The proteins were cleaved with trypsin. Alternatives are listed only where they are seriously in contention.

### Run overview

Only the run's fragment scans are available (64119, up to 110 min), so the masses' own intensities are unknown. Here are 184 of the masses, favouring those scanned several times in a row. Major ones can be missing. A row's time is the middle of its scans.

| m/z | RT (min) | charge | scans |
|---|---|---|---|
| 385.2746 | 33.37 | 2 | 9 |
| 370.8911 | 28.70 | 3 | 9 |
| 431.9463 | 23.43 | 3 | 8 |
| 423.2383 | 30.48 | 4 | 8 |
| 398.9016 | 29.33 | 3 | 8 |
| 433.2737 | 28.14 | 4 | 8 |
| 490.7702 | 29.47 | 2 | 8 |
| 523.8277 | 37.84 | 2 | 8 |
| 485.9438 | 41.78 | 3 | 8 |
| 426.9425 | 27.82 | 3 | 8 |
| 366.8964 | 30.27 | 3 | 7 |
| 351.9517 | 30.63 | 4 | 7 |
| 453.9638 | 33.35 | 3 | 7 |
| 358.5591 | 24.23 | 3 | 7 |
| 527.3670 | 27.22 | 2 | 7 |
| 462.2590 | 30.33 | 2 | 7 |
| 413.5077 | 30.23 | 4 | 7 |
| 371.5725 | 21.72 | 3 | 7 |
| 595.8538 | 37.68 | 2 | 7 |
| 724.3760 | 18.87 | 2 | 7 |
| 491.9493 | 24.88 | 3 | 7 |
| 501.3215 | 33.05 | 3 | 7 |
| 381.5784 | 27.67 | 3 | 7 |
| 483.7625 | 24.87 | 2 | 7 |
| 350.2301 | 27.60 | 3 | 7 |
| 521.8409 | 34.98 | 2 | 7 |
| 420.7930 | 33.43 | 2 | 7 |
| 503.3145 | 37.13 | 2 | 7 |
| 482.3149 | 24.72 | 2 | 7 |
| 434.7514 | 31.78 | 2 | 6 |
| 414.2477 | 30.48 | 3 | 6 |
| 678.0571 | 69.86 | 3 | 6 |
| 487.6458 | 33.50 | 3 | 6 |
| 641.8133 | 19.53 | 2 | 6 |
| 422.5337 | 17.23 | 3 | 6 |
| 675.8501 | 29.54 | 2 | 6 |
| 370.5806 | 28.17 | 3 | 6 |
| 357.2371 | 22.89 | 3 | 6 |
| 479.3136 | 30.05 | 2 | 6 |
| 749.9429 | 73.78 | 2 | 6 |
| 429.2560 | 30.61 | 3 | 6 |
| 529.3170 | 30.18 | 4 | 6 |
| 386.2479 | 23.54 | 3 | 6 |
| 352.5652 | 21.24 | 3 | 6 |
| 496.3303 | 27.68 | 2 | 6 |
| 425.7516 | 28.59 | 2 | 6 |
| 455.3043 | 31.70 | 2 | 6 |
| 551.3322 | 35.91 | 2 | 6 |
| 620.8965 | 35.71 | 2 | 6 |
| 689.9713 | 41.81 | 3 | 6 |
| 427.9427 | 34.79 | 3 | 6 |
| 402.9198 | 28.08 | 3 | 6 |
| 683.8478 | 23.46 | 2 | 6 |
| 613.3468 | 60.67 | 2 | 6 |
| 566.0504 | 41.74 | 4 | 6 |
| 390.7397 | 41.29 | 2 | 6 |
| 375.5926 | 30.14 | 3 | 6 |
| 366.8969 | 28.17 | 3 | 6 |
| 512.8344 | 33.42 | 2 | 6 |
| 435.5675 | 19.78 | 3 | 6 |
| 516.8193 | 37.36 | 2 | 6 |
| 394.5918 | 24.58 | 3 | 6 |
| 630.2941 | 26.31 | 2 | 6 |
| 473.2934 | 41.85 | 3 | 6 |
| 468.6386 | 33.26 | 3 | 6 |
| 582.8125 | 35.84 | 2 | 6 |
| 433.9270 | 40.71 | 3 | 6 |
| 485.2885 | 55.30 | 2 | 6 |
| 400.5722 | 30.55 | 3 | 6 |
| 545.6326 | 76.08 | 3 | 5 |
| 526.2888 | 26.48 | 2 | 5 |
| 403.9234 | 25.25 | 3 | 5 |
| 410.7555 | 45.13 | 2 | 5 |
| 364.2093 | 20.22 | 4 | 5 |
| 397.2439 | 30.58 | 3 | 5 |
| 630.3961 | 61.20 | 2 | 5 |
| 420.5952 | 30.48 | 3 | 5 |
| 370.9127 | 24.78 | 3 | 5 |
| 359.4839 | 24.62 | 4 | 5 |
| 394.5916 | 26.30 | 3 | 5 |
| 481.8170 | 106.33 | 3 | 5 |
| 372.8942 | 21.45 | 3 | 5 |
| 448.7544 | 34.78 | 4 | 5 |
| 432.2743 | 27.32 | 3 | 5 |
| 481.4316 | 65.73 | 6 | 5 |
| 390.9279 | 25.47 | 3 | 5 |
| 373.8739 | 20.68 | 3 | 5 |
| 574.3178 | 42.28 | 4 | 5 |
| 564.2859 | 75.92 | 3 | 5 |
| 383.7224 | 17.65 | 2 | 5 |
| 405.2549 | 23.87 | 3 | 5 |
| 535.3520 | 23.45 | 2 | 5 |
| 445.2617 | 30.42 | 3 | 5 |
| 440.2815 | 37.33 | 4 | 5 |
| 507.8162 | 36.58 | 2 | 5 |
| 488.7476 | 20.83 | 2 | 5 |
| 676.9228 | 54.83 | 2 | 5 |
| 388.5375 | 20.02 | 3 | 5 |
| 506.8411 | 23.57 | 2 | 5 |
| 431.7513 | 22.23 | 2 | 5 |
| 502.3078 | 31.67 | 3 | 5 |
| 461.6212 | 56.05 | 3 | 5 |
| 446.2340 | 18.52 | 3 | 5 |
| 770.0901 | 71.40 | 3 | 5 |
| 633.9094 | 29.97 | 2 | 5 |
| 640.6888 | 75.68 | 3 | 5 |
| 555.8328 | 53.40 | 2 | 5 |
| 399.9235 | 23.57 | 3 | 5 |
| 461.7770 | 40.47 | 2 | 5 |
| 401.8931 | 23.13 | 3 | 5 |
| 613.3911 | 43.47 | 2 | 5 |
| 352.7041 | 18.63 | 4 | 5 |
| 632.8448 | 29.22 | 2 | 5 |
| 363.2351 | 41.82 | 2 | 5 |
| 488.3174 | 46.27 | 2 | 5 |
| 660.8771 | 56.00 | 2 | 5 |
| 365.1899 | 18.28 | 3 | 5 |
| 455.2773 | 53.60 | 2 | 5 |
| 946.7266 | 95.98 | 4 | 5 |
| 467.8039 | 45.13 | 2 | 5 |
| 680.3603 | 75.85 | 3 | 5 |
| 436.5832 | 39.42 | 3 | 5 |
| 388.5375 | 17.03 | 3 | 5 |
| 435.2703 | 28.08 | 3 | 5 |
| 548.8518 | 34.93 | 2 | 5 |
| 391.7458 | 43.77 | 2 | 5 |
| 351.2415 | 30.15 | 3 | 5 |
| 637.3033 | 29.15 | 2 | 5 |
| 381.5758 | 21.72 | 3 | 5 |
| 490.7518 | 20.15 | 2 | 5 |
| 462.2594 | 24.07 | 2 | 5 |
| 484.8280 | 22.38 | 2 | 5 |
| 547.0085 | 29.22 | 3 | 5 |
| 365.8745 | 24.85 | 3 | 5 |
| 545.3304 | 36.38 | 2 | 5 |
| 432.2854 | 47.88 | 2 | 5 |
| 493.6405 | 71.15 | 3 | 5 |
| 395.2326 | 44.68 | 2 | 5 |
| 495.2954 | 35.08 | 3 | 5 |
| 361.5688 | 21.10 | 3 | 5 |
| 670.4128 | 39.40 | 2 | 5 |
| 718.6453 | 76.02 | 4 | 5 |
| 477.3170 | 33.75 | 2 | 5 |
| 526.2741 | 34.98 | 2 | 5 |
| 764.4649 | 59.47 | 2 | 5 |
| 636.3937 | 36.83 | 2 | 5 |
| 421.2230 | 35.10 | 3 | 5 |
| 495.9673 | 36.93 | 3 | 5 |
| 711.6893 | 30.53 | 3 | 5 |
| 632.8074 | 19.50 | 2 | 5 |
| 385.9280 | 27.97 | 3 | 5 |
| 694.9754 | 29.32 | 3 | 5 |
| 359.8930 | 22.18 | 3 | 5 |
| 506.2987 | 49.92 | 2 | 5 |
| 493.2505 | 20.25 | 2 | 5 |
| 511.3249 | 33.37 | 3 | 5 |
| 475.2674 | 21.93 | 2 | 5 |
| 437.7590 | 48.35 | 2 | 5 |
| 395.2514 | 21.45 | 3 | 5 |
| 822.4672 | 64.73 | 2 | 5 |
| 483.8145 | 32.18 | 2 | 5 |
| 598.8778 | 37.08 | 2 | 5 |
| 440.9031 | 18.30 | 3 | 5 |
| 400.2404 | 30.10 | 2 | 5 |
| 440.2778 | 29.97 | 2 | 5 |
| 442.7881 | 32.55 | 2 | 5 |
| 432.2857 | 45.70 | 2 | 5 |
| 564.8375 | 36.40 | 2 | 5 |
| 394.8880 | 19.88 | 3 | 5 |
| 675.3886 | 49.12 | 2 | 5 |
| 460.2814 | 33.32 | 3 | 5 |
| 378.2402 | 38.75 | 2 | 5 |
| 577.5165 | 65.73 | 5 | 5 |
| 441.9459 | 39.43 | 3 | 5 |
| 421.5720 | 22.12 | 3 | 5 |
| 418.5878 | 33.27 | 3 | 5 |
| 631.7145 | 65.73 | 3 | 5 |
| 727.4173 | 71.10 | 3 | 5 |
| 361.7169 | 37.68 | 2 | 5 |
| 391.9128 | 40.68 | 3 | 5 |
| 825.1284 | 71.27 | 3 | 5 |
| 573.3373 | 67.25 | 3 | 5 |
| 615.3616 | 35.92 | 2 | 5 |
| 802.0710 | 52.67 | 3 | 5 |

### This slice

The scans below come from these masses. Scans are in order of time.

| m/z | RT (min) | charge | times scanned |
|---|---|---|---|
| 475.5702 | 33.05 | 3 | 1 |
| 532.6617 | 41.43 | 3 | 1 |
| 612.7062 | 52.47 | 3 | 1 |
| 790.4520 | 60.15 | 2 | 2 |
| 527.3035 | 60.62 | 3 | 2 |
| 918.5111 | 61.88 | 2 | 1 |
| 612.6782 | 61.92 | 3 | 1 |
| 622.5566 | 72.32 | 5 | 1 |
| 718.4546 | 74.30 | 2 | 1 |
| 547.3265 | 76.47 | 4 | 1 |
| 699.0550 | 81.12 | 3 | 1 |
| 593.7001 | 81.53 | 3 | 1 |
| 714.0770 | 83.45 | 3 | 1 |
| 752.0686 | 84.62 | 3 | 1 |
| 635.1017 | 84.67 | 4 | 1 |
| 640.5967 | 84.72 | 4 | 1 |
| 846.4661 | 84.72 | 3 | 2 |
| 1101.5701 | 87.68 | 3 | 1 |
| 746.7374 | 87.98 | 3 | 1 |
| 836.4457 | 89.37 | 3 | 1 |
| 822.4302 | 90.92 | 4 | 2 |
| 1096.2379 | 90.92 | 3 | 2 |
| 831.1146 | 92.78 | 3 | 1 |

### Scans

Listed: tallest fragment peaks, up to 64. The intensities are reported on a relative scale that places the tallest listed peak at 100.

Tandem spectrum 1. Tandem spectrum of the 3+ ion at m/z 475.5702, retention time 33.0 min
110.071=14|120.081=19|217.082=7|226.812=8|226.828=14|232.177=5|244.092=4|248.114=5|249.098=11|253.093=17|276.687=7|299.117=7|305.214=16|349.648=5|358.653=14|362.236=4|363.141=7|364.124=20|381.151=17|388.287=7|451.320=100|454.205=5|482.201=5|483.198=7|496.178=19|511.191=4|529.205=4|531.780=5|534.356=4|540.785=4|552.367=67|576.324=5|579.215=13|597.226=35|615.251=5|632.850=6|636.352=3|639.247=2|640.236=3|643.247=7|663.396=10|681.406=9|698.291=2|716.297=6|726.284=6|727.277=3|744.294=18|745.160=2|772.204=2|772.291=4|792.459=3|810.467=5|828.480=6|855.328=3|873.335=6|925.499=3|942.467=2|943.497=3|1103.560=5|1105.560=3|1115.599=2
Peptide call: TDQHDFETK(tmtpro) [99%]
Matched peaks: 451.320 y1; 552.367 y2; 276.687 y2++; 681.406 y3; 828.480 y4; 943.497 y5; 540.785 y6++; 217.082 b2; 482.201 b4; 597.226 b5; 299.117 b5++; 744.294 b6; 873.335 b7; 534.356 y2-H2O; 663.396 y3-H2O; 810.467 y4-H2O; 925.499 y5-H2O; 531.780 y6-H2O++; 579.215 b5-H2O; 726.284 b6-H2O; 855.328 b7-H2O; 454.205 a4; 716.297 a6; 244.092 int DQ; 253.093 int HD; 381.151 int DQH; 496.178 int DQHD; 529.205 int HDFE; 110.071 Imm-H; 120.081 Imm-F; 305.214 tag ion

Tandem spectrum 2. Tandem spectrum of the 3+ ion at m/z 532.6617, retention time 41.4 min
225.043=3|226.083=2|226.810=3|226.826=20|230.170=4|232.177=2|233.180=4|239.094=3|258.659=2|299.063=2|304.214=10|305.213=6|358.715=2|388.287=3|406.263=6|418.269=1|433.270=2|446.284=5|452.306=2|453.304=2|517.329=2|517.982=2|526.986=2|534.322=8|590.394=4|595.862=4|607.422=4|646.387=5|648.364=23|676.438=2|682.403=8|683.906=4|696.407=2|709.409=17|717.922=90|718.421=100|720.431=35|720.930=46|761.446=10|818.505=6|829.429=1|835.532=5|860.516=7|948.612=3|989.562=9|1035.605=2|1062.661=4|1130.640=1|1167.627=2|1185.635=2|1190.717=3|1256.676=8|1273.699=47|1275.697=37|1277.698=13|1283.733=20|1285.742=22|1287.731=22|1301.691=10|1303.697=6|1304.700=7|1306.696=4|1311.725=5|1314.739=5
Peptide call: (tmtpro)-TQNIVEK(tmtpro)R [99%]
Matched peaks: 607.422 y2; 304.214 y2++; 835.532 y4; 418.269 y4++; 948.612 y5; 1062.661 y6; 1190.717 y7; 595.862 y7++; 406.263 b1; 534.322 b2; 648.364 b3; 761.446 b4; 860.516 b5; 989.562 b6; 590.394 y2-NH3; 818.505 y4-NH3; 526.986 precursor-NH3+++; 305.213 tag ion

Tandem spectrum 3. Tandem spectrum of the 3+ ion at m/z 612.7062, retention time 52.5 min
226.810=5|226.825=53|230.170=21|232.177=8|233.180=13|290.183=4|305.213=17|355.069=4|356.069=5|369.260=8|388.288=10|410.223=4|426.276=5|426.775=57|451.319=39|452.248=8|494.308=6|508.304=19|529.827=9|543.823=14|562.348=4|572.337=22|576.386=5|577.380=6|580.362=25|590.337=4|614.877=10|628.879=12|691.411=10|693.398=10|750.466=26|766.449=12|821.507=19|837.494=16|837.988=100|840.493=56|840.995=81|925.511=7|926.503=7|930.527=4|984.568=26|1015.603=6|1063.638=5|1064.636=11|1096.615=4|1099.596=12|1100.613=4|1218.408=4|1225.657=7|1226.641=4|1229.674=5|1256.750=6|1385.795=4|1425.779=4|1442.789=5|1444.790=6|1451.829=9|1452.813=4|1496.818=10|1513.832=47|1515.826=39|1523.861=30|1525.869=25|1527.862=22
Peptide call: (tmtpro)-K(tmtpro)DYAGLEK(tmtpro) [99%]
Matched peaks: 451.319 y1; 580.362 y2; 750.466 y4; 821.507 y5; 984.568 y6; 1099.596 y7; 369.260 b1++; 426.775 b2++; 1015.603 b3; 508.304 b3++; 543.823 b4++; 572.337 b5++; 1256.750 b6; 628.879 b6++; 1385.795 b7; 693.398 b7++; 562.348 y2-H2O; 305.213 tag ion

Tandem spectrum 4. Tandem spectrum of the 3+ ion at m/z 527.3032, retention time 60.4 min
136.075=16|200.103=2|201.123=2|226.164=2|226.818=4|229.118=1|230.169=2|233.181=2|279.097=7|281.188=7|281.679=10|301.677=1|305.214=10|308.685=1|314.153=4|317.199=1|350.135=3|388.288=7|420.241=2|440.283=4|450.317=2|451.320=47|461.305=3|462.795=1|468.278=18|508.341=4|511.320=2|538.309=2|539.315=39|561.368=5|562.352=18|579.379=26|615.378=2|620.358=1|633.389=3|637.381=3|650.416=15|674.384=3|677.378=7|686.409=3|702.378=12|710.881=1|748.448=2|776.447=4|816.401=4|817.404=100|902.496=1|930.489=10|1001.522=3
Peptide call: (tmtpro)-YAYDLAQK(tmtpro) [99%]
Matched peaks: 451.320 y1; 226.164 y1++; 579.379 y2; 650.416 y3; 468.278 b1; 539.315 b2; 702.378 b3; 817.404 b4; 930.489 b5; 1001.522 b6; 561.368 y2-H2O; 562.352 y2-NH3; 281.679 y2-NH3++; 633.389 y3-NH3; 317.199 y3-NH3++; 440.283 a1; 511.320 a2; 674.384 a3; 902.496 a5; 200.103 int AQ; 201.123 int DL-CO; 229.118 int DL; 279.097 int YD; 350.135 int AYD; 136.075 Imm-Y; 305.214 tag ion
Probable second peptide in the scan: (tmtpro)-DISGVYK(tmtpro)VEGK(tmtpro) (4+, m/z 527.57): 508.341 y2; 620.358 b3; 637.381 y3; 677.378 b4; 776.447 b5

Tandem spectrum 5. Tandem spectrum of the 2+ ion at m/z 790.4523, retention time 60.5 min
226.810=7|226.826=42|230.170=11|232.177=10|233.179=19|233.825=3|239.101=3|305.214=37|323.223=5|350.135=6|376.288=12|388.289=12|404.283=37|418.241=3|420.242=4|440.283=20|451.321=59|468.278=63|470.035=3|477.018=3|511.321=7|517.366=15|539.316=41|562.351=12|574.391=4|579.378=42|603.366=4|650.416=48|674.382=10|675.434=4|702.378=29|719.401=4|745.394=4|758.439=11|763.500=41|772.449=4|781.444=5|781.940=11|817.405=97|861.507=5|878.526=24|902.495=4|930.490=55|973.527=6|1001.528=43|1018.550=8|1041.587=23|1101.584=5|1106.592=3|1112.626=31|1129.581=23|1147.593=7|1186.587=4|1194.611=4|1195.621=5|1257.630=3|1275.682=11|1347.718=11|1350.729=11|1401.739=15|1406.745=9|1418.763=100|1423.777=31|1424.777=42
The same neutral mass as scan 4, in a different charge state and at about the same time. Shared peaks include scan 4's b2, b3, b4, b5, b6, y1, y2 and y3.
Peptide call: (tmtpro)-YAYDLAQK(tmtpro) [99%]
Matched peaks: 451.321 y1; 579.378 y2; 650.416 y3; 763.500 y4; 878.526 y5; 1041.587 y6; 1112.626 y7; 468.278 b1; 539.316 b2; 702.378 b3; 817.405 b4; 930.490 b5; 1001.528 b6; 1129.581 b7; 562.351 y2-NH3; 861.507 y5-NH3; 440.283 a1; 511.321 a2; 674.382 a3; 902.495 a5; 973.527 a6; 1101.584 a7; 781.444 precursor-H2O++; 781.940 precursor-NH3++; 350.135 int AYD; 305.214 tag ion

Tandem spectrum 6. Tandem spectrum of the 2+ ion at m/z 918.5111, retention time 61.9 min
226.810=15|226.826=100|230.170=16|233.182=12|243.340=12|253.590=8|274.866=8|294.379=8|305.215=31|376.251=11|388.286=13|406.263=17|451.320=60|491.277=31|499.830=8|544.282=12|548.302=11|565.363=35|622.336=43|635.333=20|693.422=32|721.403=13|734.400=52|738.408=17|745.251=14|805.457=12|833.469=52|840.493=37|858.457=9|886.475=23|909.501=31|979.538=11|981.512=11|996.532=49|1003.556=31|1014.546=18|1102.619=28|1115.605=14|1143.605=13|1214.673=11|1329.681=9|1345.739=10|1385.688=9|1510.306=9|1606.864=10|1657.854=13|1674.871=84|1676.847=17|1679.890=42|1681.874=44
Peptide call: (tmtpro)-ADGSVVYFQNK(tmtpro) [99%]
Matched peaks: 451.320 y1; 565.363 y2; 693.422 y3; 840.493 y4; 1003.556 y5; 1102.619 y6; 1345.739 y9; 376.251 b1; 491.277 b2; 548.302 b3; 635.333 b4; 734.400 b5; 833.469 b6; 996.532 b7; 1143.605 b8; 1385.688 b10; 1115.605 a8; 909.501 precursor-H2O++; 305.215 tag ion

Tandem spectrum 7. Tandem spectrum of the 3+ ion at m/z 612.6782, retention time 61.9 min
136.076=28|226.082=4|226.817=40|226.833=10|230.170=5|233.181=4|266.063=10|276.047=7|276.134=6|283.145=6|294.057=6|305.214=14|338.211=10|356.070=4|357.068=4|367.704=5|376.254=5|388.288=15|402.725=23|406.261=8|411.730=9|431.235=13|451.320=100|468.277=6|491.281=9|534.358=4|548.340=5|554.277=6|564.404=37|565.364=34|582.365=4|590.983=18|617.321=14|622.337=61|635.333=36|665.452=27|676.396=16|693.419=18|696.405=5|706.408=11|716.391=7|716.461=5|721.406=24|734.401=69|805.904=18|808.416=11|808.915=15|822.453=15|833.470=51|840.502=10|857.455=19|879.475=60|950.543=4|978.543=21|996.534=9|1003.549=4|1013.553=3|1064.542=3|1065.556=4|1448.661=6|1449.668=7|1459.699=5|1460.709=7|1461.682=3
The same neutral mass as scan 6, in a different charge state and at about the same time. Recurring here: scan 6's b4, b5, b6, b7, y1, y2, y3 and y5.
Peptide call: (tmtpro)-ADGSVVYFQNK(tmtpro) [99%]
Matched peaks: 451.320 y1; 565.364 y2; 693.419 y3; 1003.549 y5; 376.254 b1; 491.281 b2; 635.333 b4; 734.401 b5; 833.470 b6; 996.534 b7; 548.340 y2-NH3; 676.396 y3-NH3; 617.321 b4-H2O; 716.391 b5-H2O; 706.408 a5; 276.134 int FQ; 136.076 Imm-Y; 305.214 tag ion

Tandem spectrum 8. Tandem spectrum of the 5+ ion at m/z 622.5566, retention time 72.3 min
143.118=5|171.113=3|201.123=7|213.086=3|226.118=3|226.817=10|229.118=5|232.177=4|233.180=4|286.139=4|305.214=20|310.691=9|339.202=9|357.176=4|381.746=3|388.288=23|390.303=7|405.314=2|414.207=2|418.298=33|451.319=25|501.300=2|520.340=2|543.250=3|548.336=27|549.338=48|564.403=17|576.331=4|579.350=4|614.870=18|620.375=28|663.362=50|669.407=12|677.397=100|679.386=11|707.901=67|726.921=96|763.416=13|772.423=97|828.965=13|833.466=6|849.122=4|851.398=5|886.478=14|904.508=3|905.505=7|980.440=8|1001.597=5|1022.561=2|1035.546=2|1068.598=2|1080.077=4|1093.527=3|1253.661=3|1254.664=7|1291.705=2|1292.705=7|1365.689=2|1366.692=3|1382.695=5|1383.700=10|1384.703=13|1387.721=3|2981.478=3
Peptide call: (tmtpro)-IMAGIDK(tmtpro)DIEGEARPQPDIK(tmtpro) [99%]
Matched peaks: 451.319 y1; 564.403 y2; 1001.597 y6; 501.300 y6++; 579.350 y7++; 614.870 y8++; 679.386 y9++; 707.901 y10++; 772.423 y11++; 828.965 y12++; 886.478 y13++; 418.298 b1; 549.338 b2; 620.375 b3; 677.397 b4; 905.505 b6; 669.407 b7++; 726.921 b8++; 849.122 b18+++; 763.416 y11-H2O++; 390.303 a1; 143.118 int GI-CO; 171.113 int GI; 201.123 int ID-CO; 213.086 int PD; 226.118 int PQ; 229.118 int ID; 286.139 int GID; 357.176 int AGID; 414.207 int GEAR; 520.340 int DK(tmtpro)-CO; 548.336 int DK(tmtpro); 663.362 int DK(tmtpro)D; 305.214 tag ion

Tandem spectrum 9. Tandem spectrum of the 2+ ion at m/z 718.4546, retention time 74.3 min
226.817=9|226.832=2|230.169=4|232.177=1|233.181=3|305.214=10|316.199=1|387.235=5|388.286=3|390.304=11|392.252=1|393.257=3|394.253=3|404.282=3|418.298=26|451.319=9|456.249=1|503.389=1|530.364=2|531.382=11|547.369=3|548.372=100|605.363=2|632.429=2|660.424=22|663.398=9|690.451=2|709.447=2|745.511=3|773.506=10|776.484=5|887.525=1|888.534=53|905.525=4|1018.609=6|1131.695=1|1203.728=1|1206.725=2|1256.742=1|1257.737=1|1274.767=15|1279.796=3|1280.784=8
Peptide call: (tmtpro)-ILEIDPK(tmtpro) [99%]
Matched peaks: 451.319 y1; 548.372 y2; 663.398 y3; 776.484 y4; 905.525 y5; 1018.609 y6; 418.298 b1; 531.382 b2; 660.424 b3; 773.506 b4; 888.534 b5; 530.364 y2-H2O; 390.304 a1; 503.389 a2; 632.429 a3; 745.511 a4; 709.447 precursor-H2O++; 305.214 tag ion

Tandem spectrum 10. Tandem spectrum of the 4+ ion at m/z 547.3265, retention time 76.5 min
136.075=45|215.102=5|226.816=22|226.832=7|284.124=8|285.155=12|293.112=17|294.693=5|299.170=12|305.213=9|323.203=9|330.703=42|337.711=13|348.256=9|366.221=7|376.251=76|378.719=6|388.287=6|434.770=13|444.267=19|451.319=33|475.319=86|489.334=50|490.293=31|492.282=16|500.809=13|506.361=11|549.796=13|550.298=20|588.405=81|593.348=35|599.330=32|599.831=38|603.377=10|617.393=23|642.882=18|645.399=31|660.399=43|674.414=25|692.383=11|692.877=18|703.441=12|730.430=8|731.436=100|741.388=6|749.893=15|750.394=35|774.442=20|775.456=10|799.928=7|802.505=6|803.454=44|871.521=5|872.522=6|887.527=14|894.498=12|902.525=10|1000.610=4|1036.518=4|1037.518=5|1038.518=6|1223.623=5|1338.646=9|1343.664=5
Peptide call: (tmtpro)-ALQGEVVGQILEGHK(tmtpro) [99%]
Matched peaks: 451.319 y1; 294.693 y2++; 645.399 y3; 323.203 y3++; 774.442 y4; 887.527 y5; 444.267 y5++; 1000.610 y6; 500.809 y6++; 593.348 y8++; 642.882 y9++; 376.251 b1; 489.334 b2; 617.393 b3; 674.414 b4; 803.454 b5; 902.525 b6; 378.719 y4-H2O++; 348.256 a1; 285.155 int VGQ; 299.170 int LQG; 305.213 tag ion

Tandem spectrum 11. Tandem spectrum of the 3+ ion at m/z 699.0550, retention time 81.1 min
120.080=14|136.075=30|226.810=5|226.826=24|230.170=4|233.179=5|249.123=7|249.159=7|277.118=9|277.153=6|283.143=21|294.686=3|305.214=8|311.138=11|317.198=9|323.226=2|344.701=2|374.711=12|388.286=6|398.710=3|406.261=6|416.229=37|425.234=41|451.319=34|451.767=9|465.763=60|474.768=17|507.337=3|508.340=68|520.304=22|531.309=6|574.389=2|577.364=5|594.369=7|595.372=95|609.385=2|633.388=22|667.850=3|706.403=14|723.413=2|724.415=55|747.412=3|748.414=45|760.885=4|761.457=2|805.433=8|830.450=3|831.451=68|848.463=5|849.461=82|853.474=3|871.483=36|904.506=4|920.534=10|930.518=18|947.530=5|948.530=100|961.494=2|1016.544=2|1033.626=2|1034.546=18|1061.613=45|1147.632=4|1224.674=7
Peptide call: (tmtpro)-TNLDTVIYFESGK(tmtpro) [99%]
Matched peaks: 451.319 y1; 508.340 y2; 595.372 y3; 724.415 y4; 871.483 y5; 1034.546 y6; 1147.632 y7; 406.261 b1; 520.304 b2; 633.388 b3; 748.414 b4; 849.461 b5; 948.530 b6; 1061.613 b7; 1224.674 b8; 577.364 y3-H2O; 706.403 y4-H2O; 853.474 y5-H2O; 1016.544 y6-H2O; 831.451 b5-H2O; 930.518 b6-H2O; 920.534 a6; 249.123 int FE-CO; 249.159 int IY-CO; 277.118 int FE; 277.153 int IY; 283.143 int YF-CO; 311.138 int YF; 120.080 Imm-F; 136.075 Imm-Y; 305.214 tag ion

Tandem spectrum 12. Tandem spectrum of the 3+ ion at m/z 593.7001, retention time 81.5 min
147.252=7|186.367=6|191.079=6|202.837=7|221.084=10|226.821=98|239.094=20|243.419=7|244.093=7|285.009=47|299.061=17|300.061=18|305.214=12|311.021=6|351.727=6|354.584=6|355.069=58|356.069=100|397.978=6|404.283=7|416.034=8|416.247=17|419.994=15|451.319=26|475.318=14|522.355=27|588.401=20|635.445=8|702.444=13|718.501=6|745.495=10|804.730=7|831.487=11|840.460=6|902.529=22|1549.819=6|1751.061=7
Peptide call: (tmtpro)-VAINEAIELAK(tmtpro) [99%]
Matched peaks: 451.319 y1; 522.355 y2; 635.445 y3; 404.283 b1; 475.318 b2; 588.401 b3; 702.444 b4; 831.487 b5; 902.529 b6; 305.214 tag ion

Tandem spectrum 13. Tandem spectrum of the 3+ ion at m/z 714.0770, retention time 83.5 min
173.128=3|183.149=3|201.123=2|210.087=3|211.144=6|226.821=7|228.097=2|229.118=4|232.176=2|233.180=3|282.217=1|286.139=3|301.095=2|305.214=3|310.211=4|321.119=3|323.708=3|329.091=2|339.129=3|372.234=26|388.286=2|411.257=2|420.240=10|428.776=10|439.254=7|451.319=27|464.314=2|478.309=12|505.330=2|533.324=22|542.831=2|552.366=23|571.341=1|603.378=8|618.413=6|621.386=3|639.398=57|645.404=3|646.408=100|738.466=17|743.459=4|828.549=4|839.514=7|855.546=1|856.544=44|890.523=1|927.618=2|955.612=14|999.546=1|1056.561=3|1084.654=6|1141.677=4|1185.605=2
Peptide call: (tmtpro)-DLLPLVEGC(cam)TVSTK(tmtpro) [99%]
Matched peaks: 451.319 y1; 552.366 y2; 639.398 y3; 738.466 y4; 839.514 y5; 999.546 y6; 1056.561 y7; 1185.605 y8; 420.240 b1; 533.324 b2; 646.408 b3; 743.459 b4; 856.544 b5; 955.612 b6; 1084.654 b7; 1141.677 b8; 621.386 y3-H2O; 411.257 y5-H2O++; 505.330 a2; 618.413 a3; 828.549 a5; 927.618 a6; 173.128 int TV-CO; 183.149 int LP-CO; 201.123 int TV; 211.144 int LP; 229.118 int VE; 286.139 int VEG; 310.211 int PLV; 439.254 int PLVE; 305.214 tag ion

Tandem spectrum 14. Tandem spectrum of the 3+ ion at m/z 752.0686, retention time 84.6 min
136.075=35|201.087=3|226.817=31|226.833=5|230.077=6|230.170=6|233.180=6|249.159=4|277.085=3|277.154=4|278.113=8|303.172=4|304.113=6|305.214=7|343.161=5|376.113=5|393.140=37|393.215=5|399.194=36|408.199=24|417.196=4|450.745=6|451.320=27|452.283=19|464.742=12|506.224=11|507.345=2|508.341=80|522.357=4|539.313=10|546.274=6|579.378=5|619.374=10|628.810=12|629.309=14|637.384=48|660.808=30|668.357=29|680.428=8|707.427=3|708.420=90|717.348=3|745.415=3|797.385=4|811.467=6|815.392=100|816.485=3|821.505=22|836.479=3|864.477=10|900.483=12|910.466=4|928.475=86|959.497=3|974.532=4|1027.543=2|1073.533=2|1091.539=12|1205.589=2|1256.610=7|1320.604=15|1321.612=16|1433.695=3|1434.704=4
Peptide call: (tmtpro)-FSEM(ox)IYNDLIAEGK(tmtpro) [99%]
Matched peaks: 451.320 y1; 508.341 y2; 637.384 y3; 708.420 y4; 821.505 y5; 452.283 b1; 539.313 b2; 668.357 b3; 815.392 b4; 928.475 b5; 1091.539 b6; 1205.589 b7; 1320.604 b8; 1433.695 b9; 619.374 y3-H2O; 797.385 b4-H2O; 864.477 b5-CH4SO; 910.466 b5-H2O; 1027.543 b6-CH4SO; 1073.533 b6-H2O; 1256.610 b8-CH4SO; 900.483 a5; 201.087 int AE; 230.077 int ND; 249.159 int IY-CO; 277.085 int EM(ox); 277.154 int IY; 278.113 int YN; 343.161 int NDL; 393.140 int YND; 506.224 int IYND; 136.075 Imm-Y; 305.214 tag ion; 1321.612 b8 iso1; 1434.704 b9 iso1

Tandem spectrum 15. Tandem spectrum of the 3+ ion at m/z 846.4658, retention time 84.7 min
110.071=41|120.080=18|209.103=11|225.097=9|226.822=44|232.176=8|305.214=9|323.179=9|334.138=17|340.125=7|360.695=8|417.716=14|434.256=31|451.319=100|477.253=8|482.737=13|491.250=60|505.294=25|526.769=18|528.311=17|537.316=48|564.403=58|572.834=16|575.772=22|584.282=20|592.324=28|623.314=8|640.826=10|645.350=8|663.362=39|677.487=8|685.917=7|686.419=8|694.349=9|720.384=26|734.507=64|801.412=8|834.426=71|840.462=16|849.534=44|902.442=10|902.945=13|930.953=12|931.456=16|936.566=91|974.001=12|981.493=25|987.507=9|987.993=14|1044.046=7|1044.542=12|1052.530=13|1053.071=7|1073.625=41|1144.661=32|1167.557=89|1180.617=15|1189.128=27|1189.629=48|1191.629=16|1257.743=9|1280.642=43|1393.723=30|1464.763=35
Peptide call: (tmtpro)-EASAGNFADLLAHSDGLIK(tmtpro) [99%]
Matched peaks: 451.319 y1; 564.403 y2; 677.487 y3; 734.507 y4; 849.534 y5; 936.566 y6; 1073.625 y7; 537.316 y7++; 1144.661 y8; 572.834 y8++; 1257.743 y9; 685.917 y10++; 434.256 b1; 505.294 b2; 592.324 b3; 663.362 b4; 720.384 b5; 834.426 b6; 981.493 b7; 1052.530 b8; 1167.557 b9; 1280.642 b10; 1393.723 b11; 1464.763 b12; 801.412 b13++; 902.442 b15++; 930.953 b16++; 1044.046 b18++; 528.311 y7-H2O++; 645.350 b4-H2O; 840.462 precursor-H2O+++; 209.103 int AH; 225.097 int HS; 334.138 int FAD; 340.125 int HSD; 110.071 Imm-H; 120.080 Imm-F; 305.214 tag ion; 686.419 y10++ iso1; 902.945 b15++ iso1; 931.456 b16++ iso1; 1044.542 b18++ iso1

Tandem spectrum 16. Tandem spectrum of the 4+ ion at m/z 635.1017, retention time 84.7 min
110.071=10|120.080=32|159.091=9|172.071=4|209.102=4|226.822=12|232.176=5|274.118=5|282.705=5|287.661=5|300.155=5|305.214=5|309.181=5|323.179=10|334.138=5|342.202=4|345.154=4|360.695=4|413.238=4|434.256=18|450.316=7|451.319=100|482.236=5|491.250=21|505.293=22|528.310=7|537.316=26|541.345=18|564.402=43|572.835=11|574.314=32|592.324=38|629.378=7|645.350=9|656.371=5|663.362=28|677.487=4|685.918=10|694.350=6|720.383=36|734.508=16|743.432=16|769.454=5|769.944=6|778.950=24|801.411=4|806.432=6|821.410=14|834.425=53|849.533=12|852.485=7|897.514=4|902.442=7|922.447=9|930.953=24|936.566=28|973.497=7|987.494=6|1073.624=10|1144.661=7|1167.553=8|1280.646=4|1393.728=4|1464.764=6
The same neutral mass as scan 15, at another charge and at about the same time. Recurring here: scan 15's y4, y5, y6, y7, y7++, y8, y8++ and y10++.
Peptide call: (tmtpro)-EASAGNFADLLAHSDGLIK(tmtpro) [99%]
Matched peaks: 451.319 y1; 564.402 y2; 282.705 y2++; 677.487 y3; 734.508 y4; 849.533 y5; 936.566 y6; 1073.624 y7; 537.316 y7++; 1144.661 y8; 572.835 y8++; 629.378 y9++; 685.918 y10++; 743.432 y11++; 778.950 y12++; 852.485 y13++; 434.256 b1; 505.293 b2; 592.324 b3; 663.362 b4; 720.383 b5; 834.425 b6; 1167.553 b9; 1280.646 b10; 1393.728 b11; 1464.764 b12; 801.411 b13++; 902.442 b15++; 930.953 b16++; 987.494 b17++; 528.310 y7-H2O++; 769.944 y12-H2O++; 574.314 b3-H2O; 645.350 b4-H2O; 922.447 b16-NH3++; 806.432 a6; 172.071 int GN; 209.102 int AH; 300.155 int ADL; 334.138 int FAD; 342.202 int DLL; 413.238 int ADLL; 110.071 Imm-H; 120.080 Imm-F; 305.214 tag ion
Probable second peptide in the scan: (tmtpro)-ASDWGWQIDPVGLR (3+, m/z 635.34): 541.345 y5; 656.371 y6; 769.454 y7; 821.410 b5; 897.514 y8

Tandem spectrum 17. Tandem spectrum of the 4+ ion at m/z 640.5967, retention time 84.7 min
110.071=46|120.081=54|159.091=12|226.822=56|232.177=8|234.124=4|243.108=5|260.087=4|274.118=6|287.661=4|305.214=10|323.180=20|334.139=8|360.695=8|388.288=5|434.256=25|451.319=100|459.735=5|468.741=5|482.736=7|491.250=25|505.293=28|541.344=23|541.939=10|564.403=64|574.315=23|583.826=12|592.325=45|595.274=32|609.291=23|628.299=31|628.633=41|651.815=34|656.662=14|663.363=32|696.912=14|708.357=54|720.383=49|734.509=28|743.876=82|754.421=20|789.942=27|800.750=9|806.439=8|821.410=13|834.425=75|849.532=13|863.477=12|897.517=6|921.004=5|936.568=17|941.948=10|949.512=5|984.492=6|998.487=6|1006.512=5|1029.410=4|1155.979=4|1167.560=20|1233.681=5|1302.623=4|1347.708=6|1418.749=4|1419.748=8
Peptide call: unidentified

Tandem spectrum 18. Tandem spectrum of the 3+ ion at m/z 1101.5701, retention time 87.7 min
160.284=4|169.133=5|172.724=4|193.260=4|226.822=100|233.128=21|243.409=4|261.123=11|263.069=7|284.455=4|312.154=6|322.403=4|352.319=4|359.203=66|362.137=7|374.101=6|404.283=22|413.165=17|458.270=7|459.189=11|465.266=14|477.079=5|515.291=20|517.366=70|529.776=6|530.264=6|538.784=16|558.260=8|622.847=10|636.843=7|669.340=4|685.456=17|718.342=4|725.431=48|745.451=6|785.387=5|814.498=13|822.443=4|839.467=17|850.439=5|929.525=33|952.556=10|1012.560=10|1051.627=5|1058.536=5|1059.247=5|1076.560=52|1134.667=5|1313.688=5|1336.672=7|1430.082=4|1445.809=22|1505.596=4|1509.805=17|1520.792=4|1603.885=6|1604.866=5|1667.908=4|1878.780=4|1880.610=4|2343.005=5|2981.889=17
Peptide call: (tmtpro)-VLPAEDM(ox)PYLADGTPVDM(ox)VLNPLGVPSR [99%]
Matched peaks: 359.203 y3; 458.270 y4; 515.291 y5; 725.431 y7; 839.467 y8; 952.556 y9; 1051.627 y10; 1313.688 y12; 1509.805 y14; 404.283 b1; 517.366 b2; 685.456 b4; 814.498 b5; 929.525 b6; 1076.560 b7; 1336.672 b9; 1520.792 b11; 822.443 y8-NH3; 1134.667 y11-CH4SO; 1445.809 y14-CH4SO; 1603.885 y16-CH4SO; 1012.560 b7-CH4SO; 233.128 int PY-CO; 261.123 int PY; 263.069 int DM(ox); 312.154 int PVD; 362.137 int VDM(ox); 413.165 int PAED; 459.189 int PVDM(ox); 558.260 int PVDM(ox)V

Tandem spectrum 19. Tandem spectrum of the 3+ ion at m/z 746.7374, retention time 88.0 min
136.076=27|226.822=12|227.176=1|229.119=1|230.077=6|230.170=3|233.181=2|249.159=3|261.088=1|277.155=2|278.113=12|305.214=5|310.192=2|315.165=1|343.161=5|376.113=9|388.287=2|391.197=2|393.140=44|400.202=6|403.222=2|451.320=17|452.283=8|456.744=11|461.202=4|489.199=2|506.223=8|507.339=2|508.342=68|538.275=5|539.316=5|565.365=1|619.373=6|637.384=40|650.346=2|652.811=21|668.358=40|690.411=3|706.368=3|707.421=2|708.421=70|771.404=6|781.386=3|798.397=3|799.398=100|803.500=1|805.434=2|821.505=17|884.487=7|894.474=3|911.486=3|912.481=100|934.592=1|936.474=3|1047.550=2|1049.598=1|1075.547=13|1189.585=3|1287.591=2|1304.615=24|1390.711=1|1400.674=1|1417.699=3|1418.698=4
Compared with scan 14, this peptide measures about 15.99 Da lighter. The peaks in common include that scan's b1, b2, b3, y1, y2, y3, y4 and y5. Moved by the same mass: that scan's b4 to 799.398, b5 to 912.481, b6 to 1075.547, b7 to 1189.585, b8 to 1304.615.
Peptide call: (tmtpro)-FSEMIYNDLIAEGK(tmtpro) [99%]
Matched peaks: 451.320 y1; 508.342 y2; 637.384 y3; 708.421 y4; 821.505 y5; 934.592 y6; 452.283 b1; 539.316 b2; 668.358 b3; 799.398 b4; 912.481 b5; 1075.547 b6; 1189.585 b7; 1304.615 b8; 1417.699 b9; 619.373 y3-H2O; 310.192 y3-H2O++; 690.411 y4-H2O; 803.500 y5-H2O; 650.346 b3-H2O; 781.386 b4-H2O; 894.474 b5-H2O; 1287.591 b8-NH3; 1400.674 b9-NH3; 771.404 a4; 884.487 a5; 1047.550 a6; 227.176 int LI; 229.119 int DL; 230.077 int ND; 249.159 int IY-CO; 277.155 int IY; 278.113 int YN; 343.161 int NDL; 391.197 int IYN; 393.140 int YND; 506.223 int IYND; 136.076 Imm-Y; 305.214 tag ion; 1418.698 b9 iso1

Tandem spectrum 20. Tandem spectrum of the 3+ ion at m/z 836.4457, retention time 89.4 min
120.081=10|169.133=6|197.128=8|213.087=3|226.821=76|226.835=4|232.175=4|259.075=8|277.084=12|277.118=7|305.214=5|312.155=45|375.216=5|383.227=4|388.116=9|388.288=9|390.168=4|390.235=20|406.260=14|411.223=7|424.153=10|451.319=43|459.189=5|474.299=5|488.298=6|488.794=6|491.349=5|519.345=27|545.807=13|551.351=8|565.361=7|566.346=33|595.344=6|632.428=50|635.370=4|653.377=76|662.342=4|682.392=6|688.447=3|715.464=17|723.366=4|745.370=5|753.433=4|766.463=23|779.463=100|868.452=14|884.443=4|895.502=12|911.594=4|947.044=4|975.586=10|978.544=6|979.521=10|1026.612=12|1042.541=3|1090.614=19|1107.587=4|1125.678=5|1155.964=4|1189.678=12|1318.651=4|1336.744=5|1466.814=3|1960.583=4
Peptide call: (tmtpro)-TIIM(ox)PVDVFEM(ox)ELSDK(tmtpro) [99%]
Matched peaks: 451.319 y1; 566.346 y2; 653.377 y3; 766.463 y4; 895.502 y5; 1042.541 y6; 1318.651 y8; 406.260 b1; 519.345 b2; 632.428 b3; 779.463 b4; 975.586 b6; 1090.614 b7; 1189.678 b8; 1336.744 b9; 635.370 y3-H2O; 978.544 y6-CH4SO; 1107.587 y7-CH4SO; 715.464 b4-CH4SO; 1026.612 b7-CH4SO; 1125.678 b8-CH4SO; 491.349 a2; 169.133 int PV-CO; 197.128 int PV; 259.075 int EM(ox)-H2O; 277.084 int EM(ox); 277.118 int FE; 312.155 int PVD; 390.168 int M(ox)EL; 411.223 int PVDV; 424.153 int FEM(ox); 459.189 int M(ox)PVD; 120.081 Imm-F; 305.214 tag ion

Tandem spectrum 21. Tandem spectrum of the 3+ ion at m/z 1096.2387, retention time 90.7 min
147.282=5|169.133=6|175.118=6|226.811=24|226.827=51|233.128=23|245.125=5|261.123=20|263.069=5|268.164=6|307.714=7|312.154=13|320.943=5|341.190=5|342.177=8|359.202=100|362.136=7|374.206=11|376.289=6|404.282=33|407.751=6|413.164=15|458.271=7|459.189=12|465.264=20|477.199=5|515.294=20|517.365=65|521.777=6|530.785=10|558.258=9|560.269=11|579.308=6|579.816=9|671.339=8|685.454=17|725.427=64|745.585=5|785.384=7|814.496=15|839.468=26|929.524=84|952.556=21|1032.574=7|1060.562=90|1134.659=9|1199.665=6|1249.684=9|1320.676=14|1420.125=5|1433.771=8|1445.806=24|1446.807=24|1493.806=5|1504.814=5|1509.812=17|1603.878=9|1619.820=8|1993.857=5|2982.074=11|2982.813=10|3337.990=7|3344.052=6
Relative to scan 18, the neutral mass is about 15.99 Da lighter. The peaks in common include scan 18's b6, y3, y4, y5, y7, y8, y9 and y14. Shifted by that mass: scan 18's b7 to 1060.562, b9 to 1320.676.
Peptide call: (tmtpro)-VLPAEDMPYLADGTPVDM(ox)VLNPLGVPSR [99%]
Matched peaks: 175.118 y1; 359.202 y3; 458.271 y4; 515.294 y5; 725.427 y7; 839.468 y8; 952.556 y9; 1509.812 y14; 404.282 b1; 517.365 b2; 685.454 b4; 814.496 b5; 929.524 b6; 1060.562 b7; 1320.676 b9; 1433.771 b10; 1619.820 b12; 245.125 y2-NH3; 341.190 y3-H2O; 342.177 y3-NH3; 1134.659 y11-CH4SO; 1249.684 y12-CH4SO; 1445.806 y14-CH4SO; 1603.878 y16-CH4SO; 376.289 a1; 1032.574 a7; 233.128 int PY-CO; 261.123 int PY; 263.069 int DM(ox); 268.164 int PLG; 312.154 int PVD; 362.136 int VDM(ox); 374.206 int PYL; 413.164 int PAED; 459.189 int PVDM(ox); 558.258 int PVDM(ox)V; 560.269 int PYLAD; 671.339 int PVDM(ox)VL; 1446.807 y14-CH4SO iso1

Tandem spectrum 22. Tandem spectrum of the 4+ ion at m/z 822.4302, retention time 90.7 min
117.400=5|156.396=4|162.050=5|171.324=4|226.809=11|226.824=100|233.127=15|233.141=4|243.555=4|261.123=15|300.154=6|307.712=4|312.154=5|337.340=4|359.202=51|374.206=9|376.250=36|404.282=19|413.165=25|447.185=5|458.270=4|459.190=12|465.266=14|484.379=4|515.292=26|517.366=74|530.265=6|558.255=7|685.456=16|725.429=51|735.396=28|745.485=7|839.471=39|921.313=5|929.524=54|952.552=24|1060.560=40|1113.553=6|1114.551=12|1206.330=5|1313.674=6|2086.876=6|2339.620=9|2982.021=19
Same neutral mass as scan 21, at another charge and at about the same time. The peaks in common include scan 21's b6, b7, y3, y4, y5, y7, y8 and y9.
Peptide call: (tmtpro)-VLPAEDMPYLADGTPVDM(ox)VLNPLGVPSR [90%]
Matched peaks: 359.202 y3; 458.270 y4; 515.292 y5; 725.429 y7; 839.471 y8; 952.552 y9; 1313.674 y12; 404.282 b1; 517.366 b2; 685.456 b4; 929.524 b6; 1060.560 b7; 233.127 int PY-CO; 261.123 int PY; 300.154 int LAD; 312.154 int PVD; 374.206 int PYL; 413.165 int PAED; 459.190 int PVDM(ox); 558.255 int PVDM(ox)V

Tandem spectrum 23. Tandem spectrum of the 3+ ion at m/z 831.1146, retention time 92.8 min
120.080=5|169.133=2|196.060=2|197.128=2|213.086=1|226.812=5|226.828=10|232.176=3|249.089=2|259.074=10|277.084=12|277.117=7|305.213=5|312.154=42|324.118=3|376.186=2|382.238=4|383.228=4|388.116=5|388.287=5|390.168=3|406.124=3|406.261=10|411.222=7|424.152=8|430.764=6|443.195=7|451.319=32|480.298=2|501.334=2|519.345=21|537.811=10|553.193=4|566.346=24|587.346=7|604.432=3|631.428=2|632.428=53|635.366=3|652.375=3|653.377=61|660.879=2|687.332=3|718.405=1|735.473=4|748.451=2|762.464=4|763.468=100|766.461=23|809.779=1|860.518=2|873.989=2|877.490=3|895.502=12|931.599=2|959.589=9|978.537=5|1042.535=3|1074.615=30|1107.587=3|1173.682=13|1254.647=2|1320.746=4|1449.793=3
Against scan 20, the neutral mass is about 15.99 Da lighter. Shared peaks include scan 20's b2, b3, y1, y2, y3, y4, y5 and y6. Moved by the same mass: that scan's b4 to 763.468, b6 to 959.589, b7 to 1074.615, b8 to 1173.682, b9 to 1320.746.
Peptide call: (tmtpro)-TIIMPVDVFEM(ox)ELSDK(tmtpro) [99%]
Matched peaks: 451.319 y1; 566.346 y2; 653.377 y3; 766.461 y4; 895.502 y5; 1042.535 y6; 406.261 b1; 519.345 b2; 632.428 b3; 763.468 b4; 860.518 b5; 959.589 b6; 1074.615 b7; 1173.682 b8; 1320.746 b9; 1449.793 b10; 635.366 y3-H2O; 748.451 y4-H2O; 877.490 y5-H2O; 978.537 y6-CH4SO; 1107.587 y7-CH4SO; 1254.647 y8-CH4SO; 501.334 b2-H2O; 604.432 a3; 735.473 a4; 931.599 a6; 809.779 precursor-CH4SO+++; 169.133 int PV-CO; 197.128 int PV; 249.089 int EM(ox)-CO; 259.074 int EM(ox)-H2O; 277.084 int EM(ox); 277.117 int FE; 312.154 int PVD; 376.186 int VFE; 388.116 int EM(ox)E-H2O; 390.168 int M(ox)EL; 406.124 int EM(ox)E; 411.222 int PVDV; 424.152 int FEM(ox); 443.195 int MPVD; 553.193 int FEM(ox)E; 687.332 int PVDVFE; 120.080 Imm-F; 305.213 tag ion

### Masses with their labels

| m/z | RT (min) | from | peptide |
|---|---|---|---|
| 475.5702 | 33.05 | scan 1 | TDQHDFETK(tmtpro) |
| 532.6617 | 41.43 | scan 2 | (tmtpro)-TQNIVEK(tmtpro)R |
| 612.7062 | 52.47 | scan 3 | (tmtpro)-K(tmtpro)DYAGLEK(tmtpro) |
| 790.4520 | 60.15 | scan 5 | (tmtpro)-YAYDLAQK(tmtpro) |
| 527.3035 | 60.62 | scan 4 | (tmtpro)-YAYDLAQK(tmtpro) |
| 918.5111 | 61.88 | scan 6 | (tmtpro)-ADGSVVYFQNK(tmtpro) |
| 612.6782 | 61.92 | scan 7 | (tmtpro)-ADGSVVYFQNK(tmtpro) |
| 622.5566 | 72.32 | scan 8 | (tmtpro)-IMAGIDK(tmtpro)DIEGEARPQPDIK(tmtpro) |
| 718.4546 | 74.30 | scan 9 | (tmtpro)-ILEIDPK(tmtpro) |
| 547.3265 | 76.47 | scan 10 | (tmtpro)-ALQGEVVGQILEGHK(tmtpro) |
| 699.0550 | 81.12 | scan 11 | (tmtpro)-TNLDTVIYFESGK(tmtpro) |
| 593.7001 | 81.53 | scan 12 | (tmtpro)-VAINEAIELAK(tmtpro) |
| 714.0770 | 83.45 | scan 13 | (tmtpro)-DLLPLVEGC(cam)TVSTK(tmtpro) |
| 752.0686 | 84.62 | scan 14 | (tmtpro)-FSEM(ox)IYNDLIAEGK(tmtpro) |
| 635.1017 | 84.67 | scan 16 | (tmtpro)-EASAGNFADLLAHSDGLIK(tmtpro) |
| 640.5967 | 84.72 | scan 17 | unknown |
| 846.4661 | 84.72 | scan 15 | (tmtpro)-EASAGNFADLLAHSDGLIK(tmtpro) |
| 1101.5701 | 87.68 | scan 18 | (tmtpro)-VLPAEDM(ox)PYLADGTPVDM(ox)VLNPLGVPSR |
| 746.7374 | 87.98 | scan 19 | (tmtpro)-FSEMIYNDLIAEGK(tmtpro) |
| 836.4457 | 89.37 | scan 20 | (tmtpro)-TIIM(ox)PVDVFEM(ox)ELSDK(tmtpro) |
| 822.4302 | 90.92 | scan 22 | (tmtpro)-VLPAEDMPYLADGTPVDM(ox)VLNPLGVPSR |
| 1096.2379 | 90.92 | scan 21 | (tmtpro)-VLPAEDMPYLADGTPVDM(ox)VLNPLGVPSR |
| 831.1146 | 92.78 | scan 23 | (tmtpro)-TIIMPVDVFEM(ox)ELSDK(tmtpro) |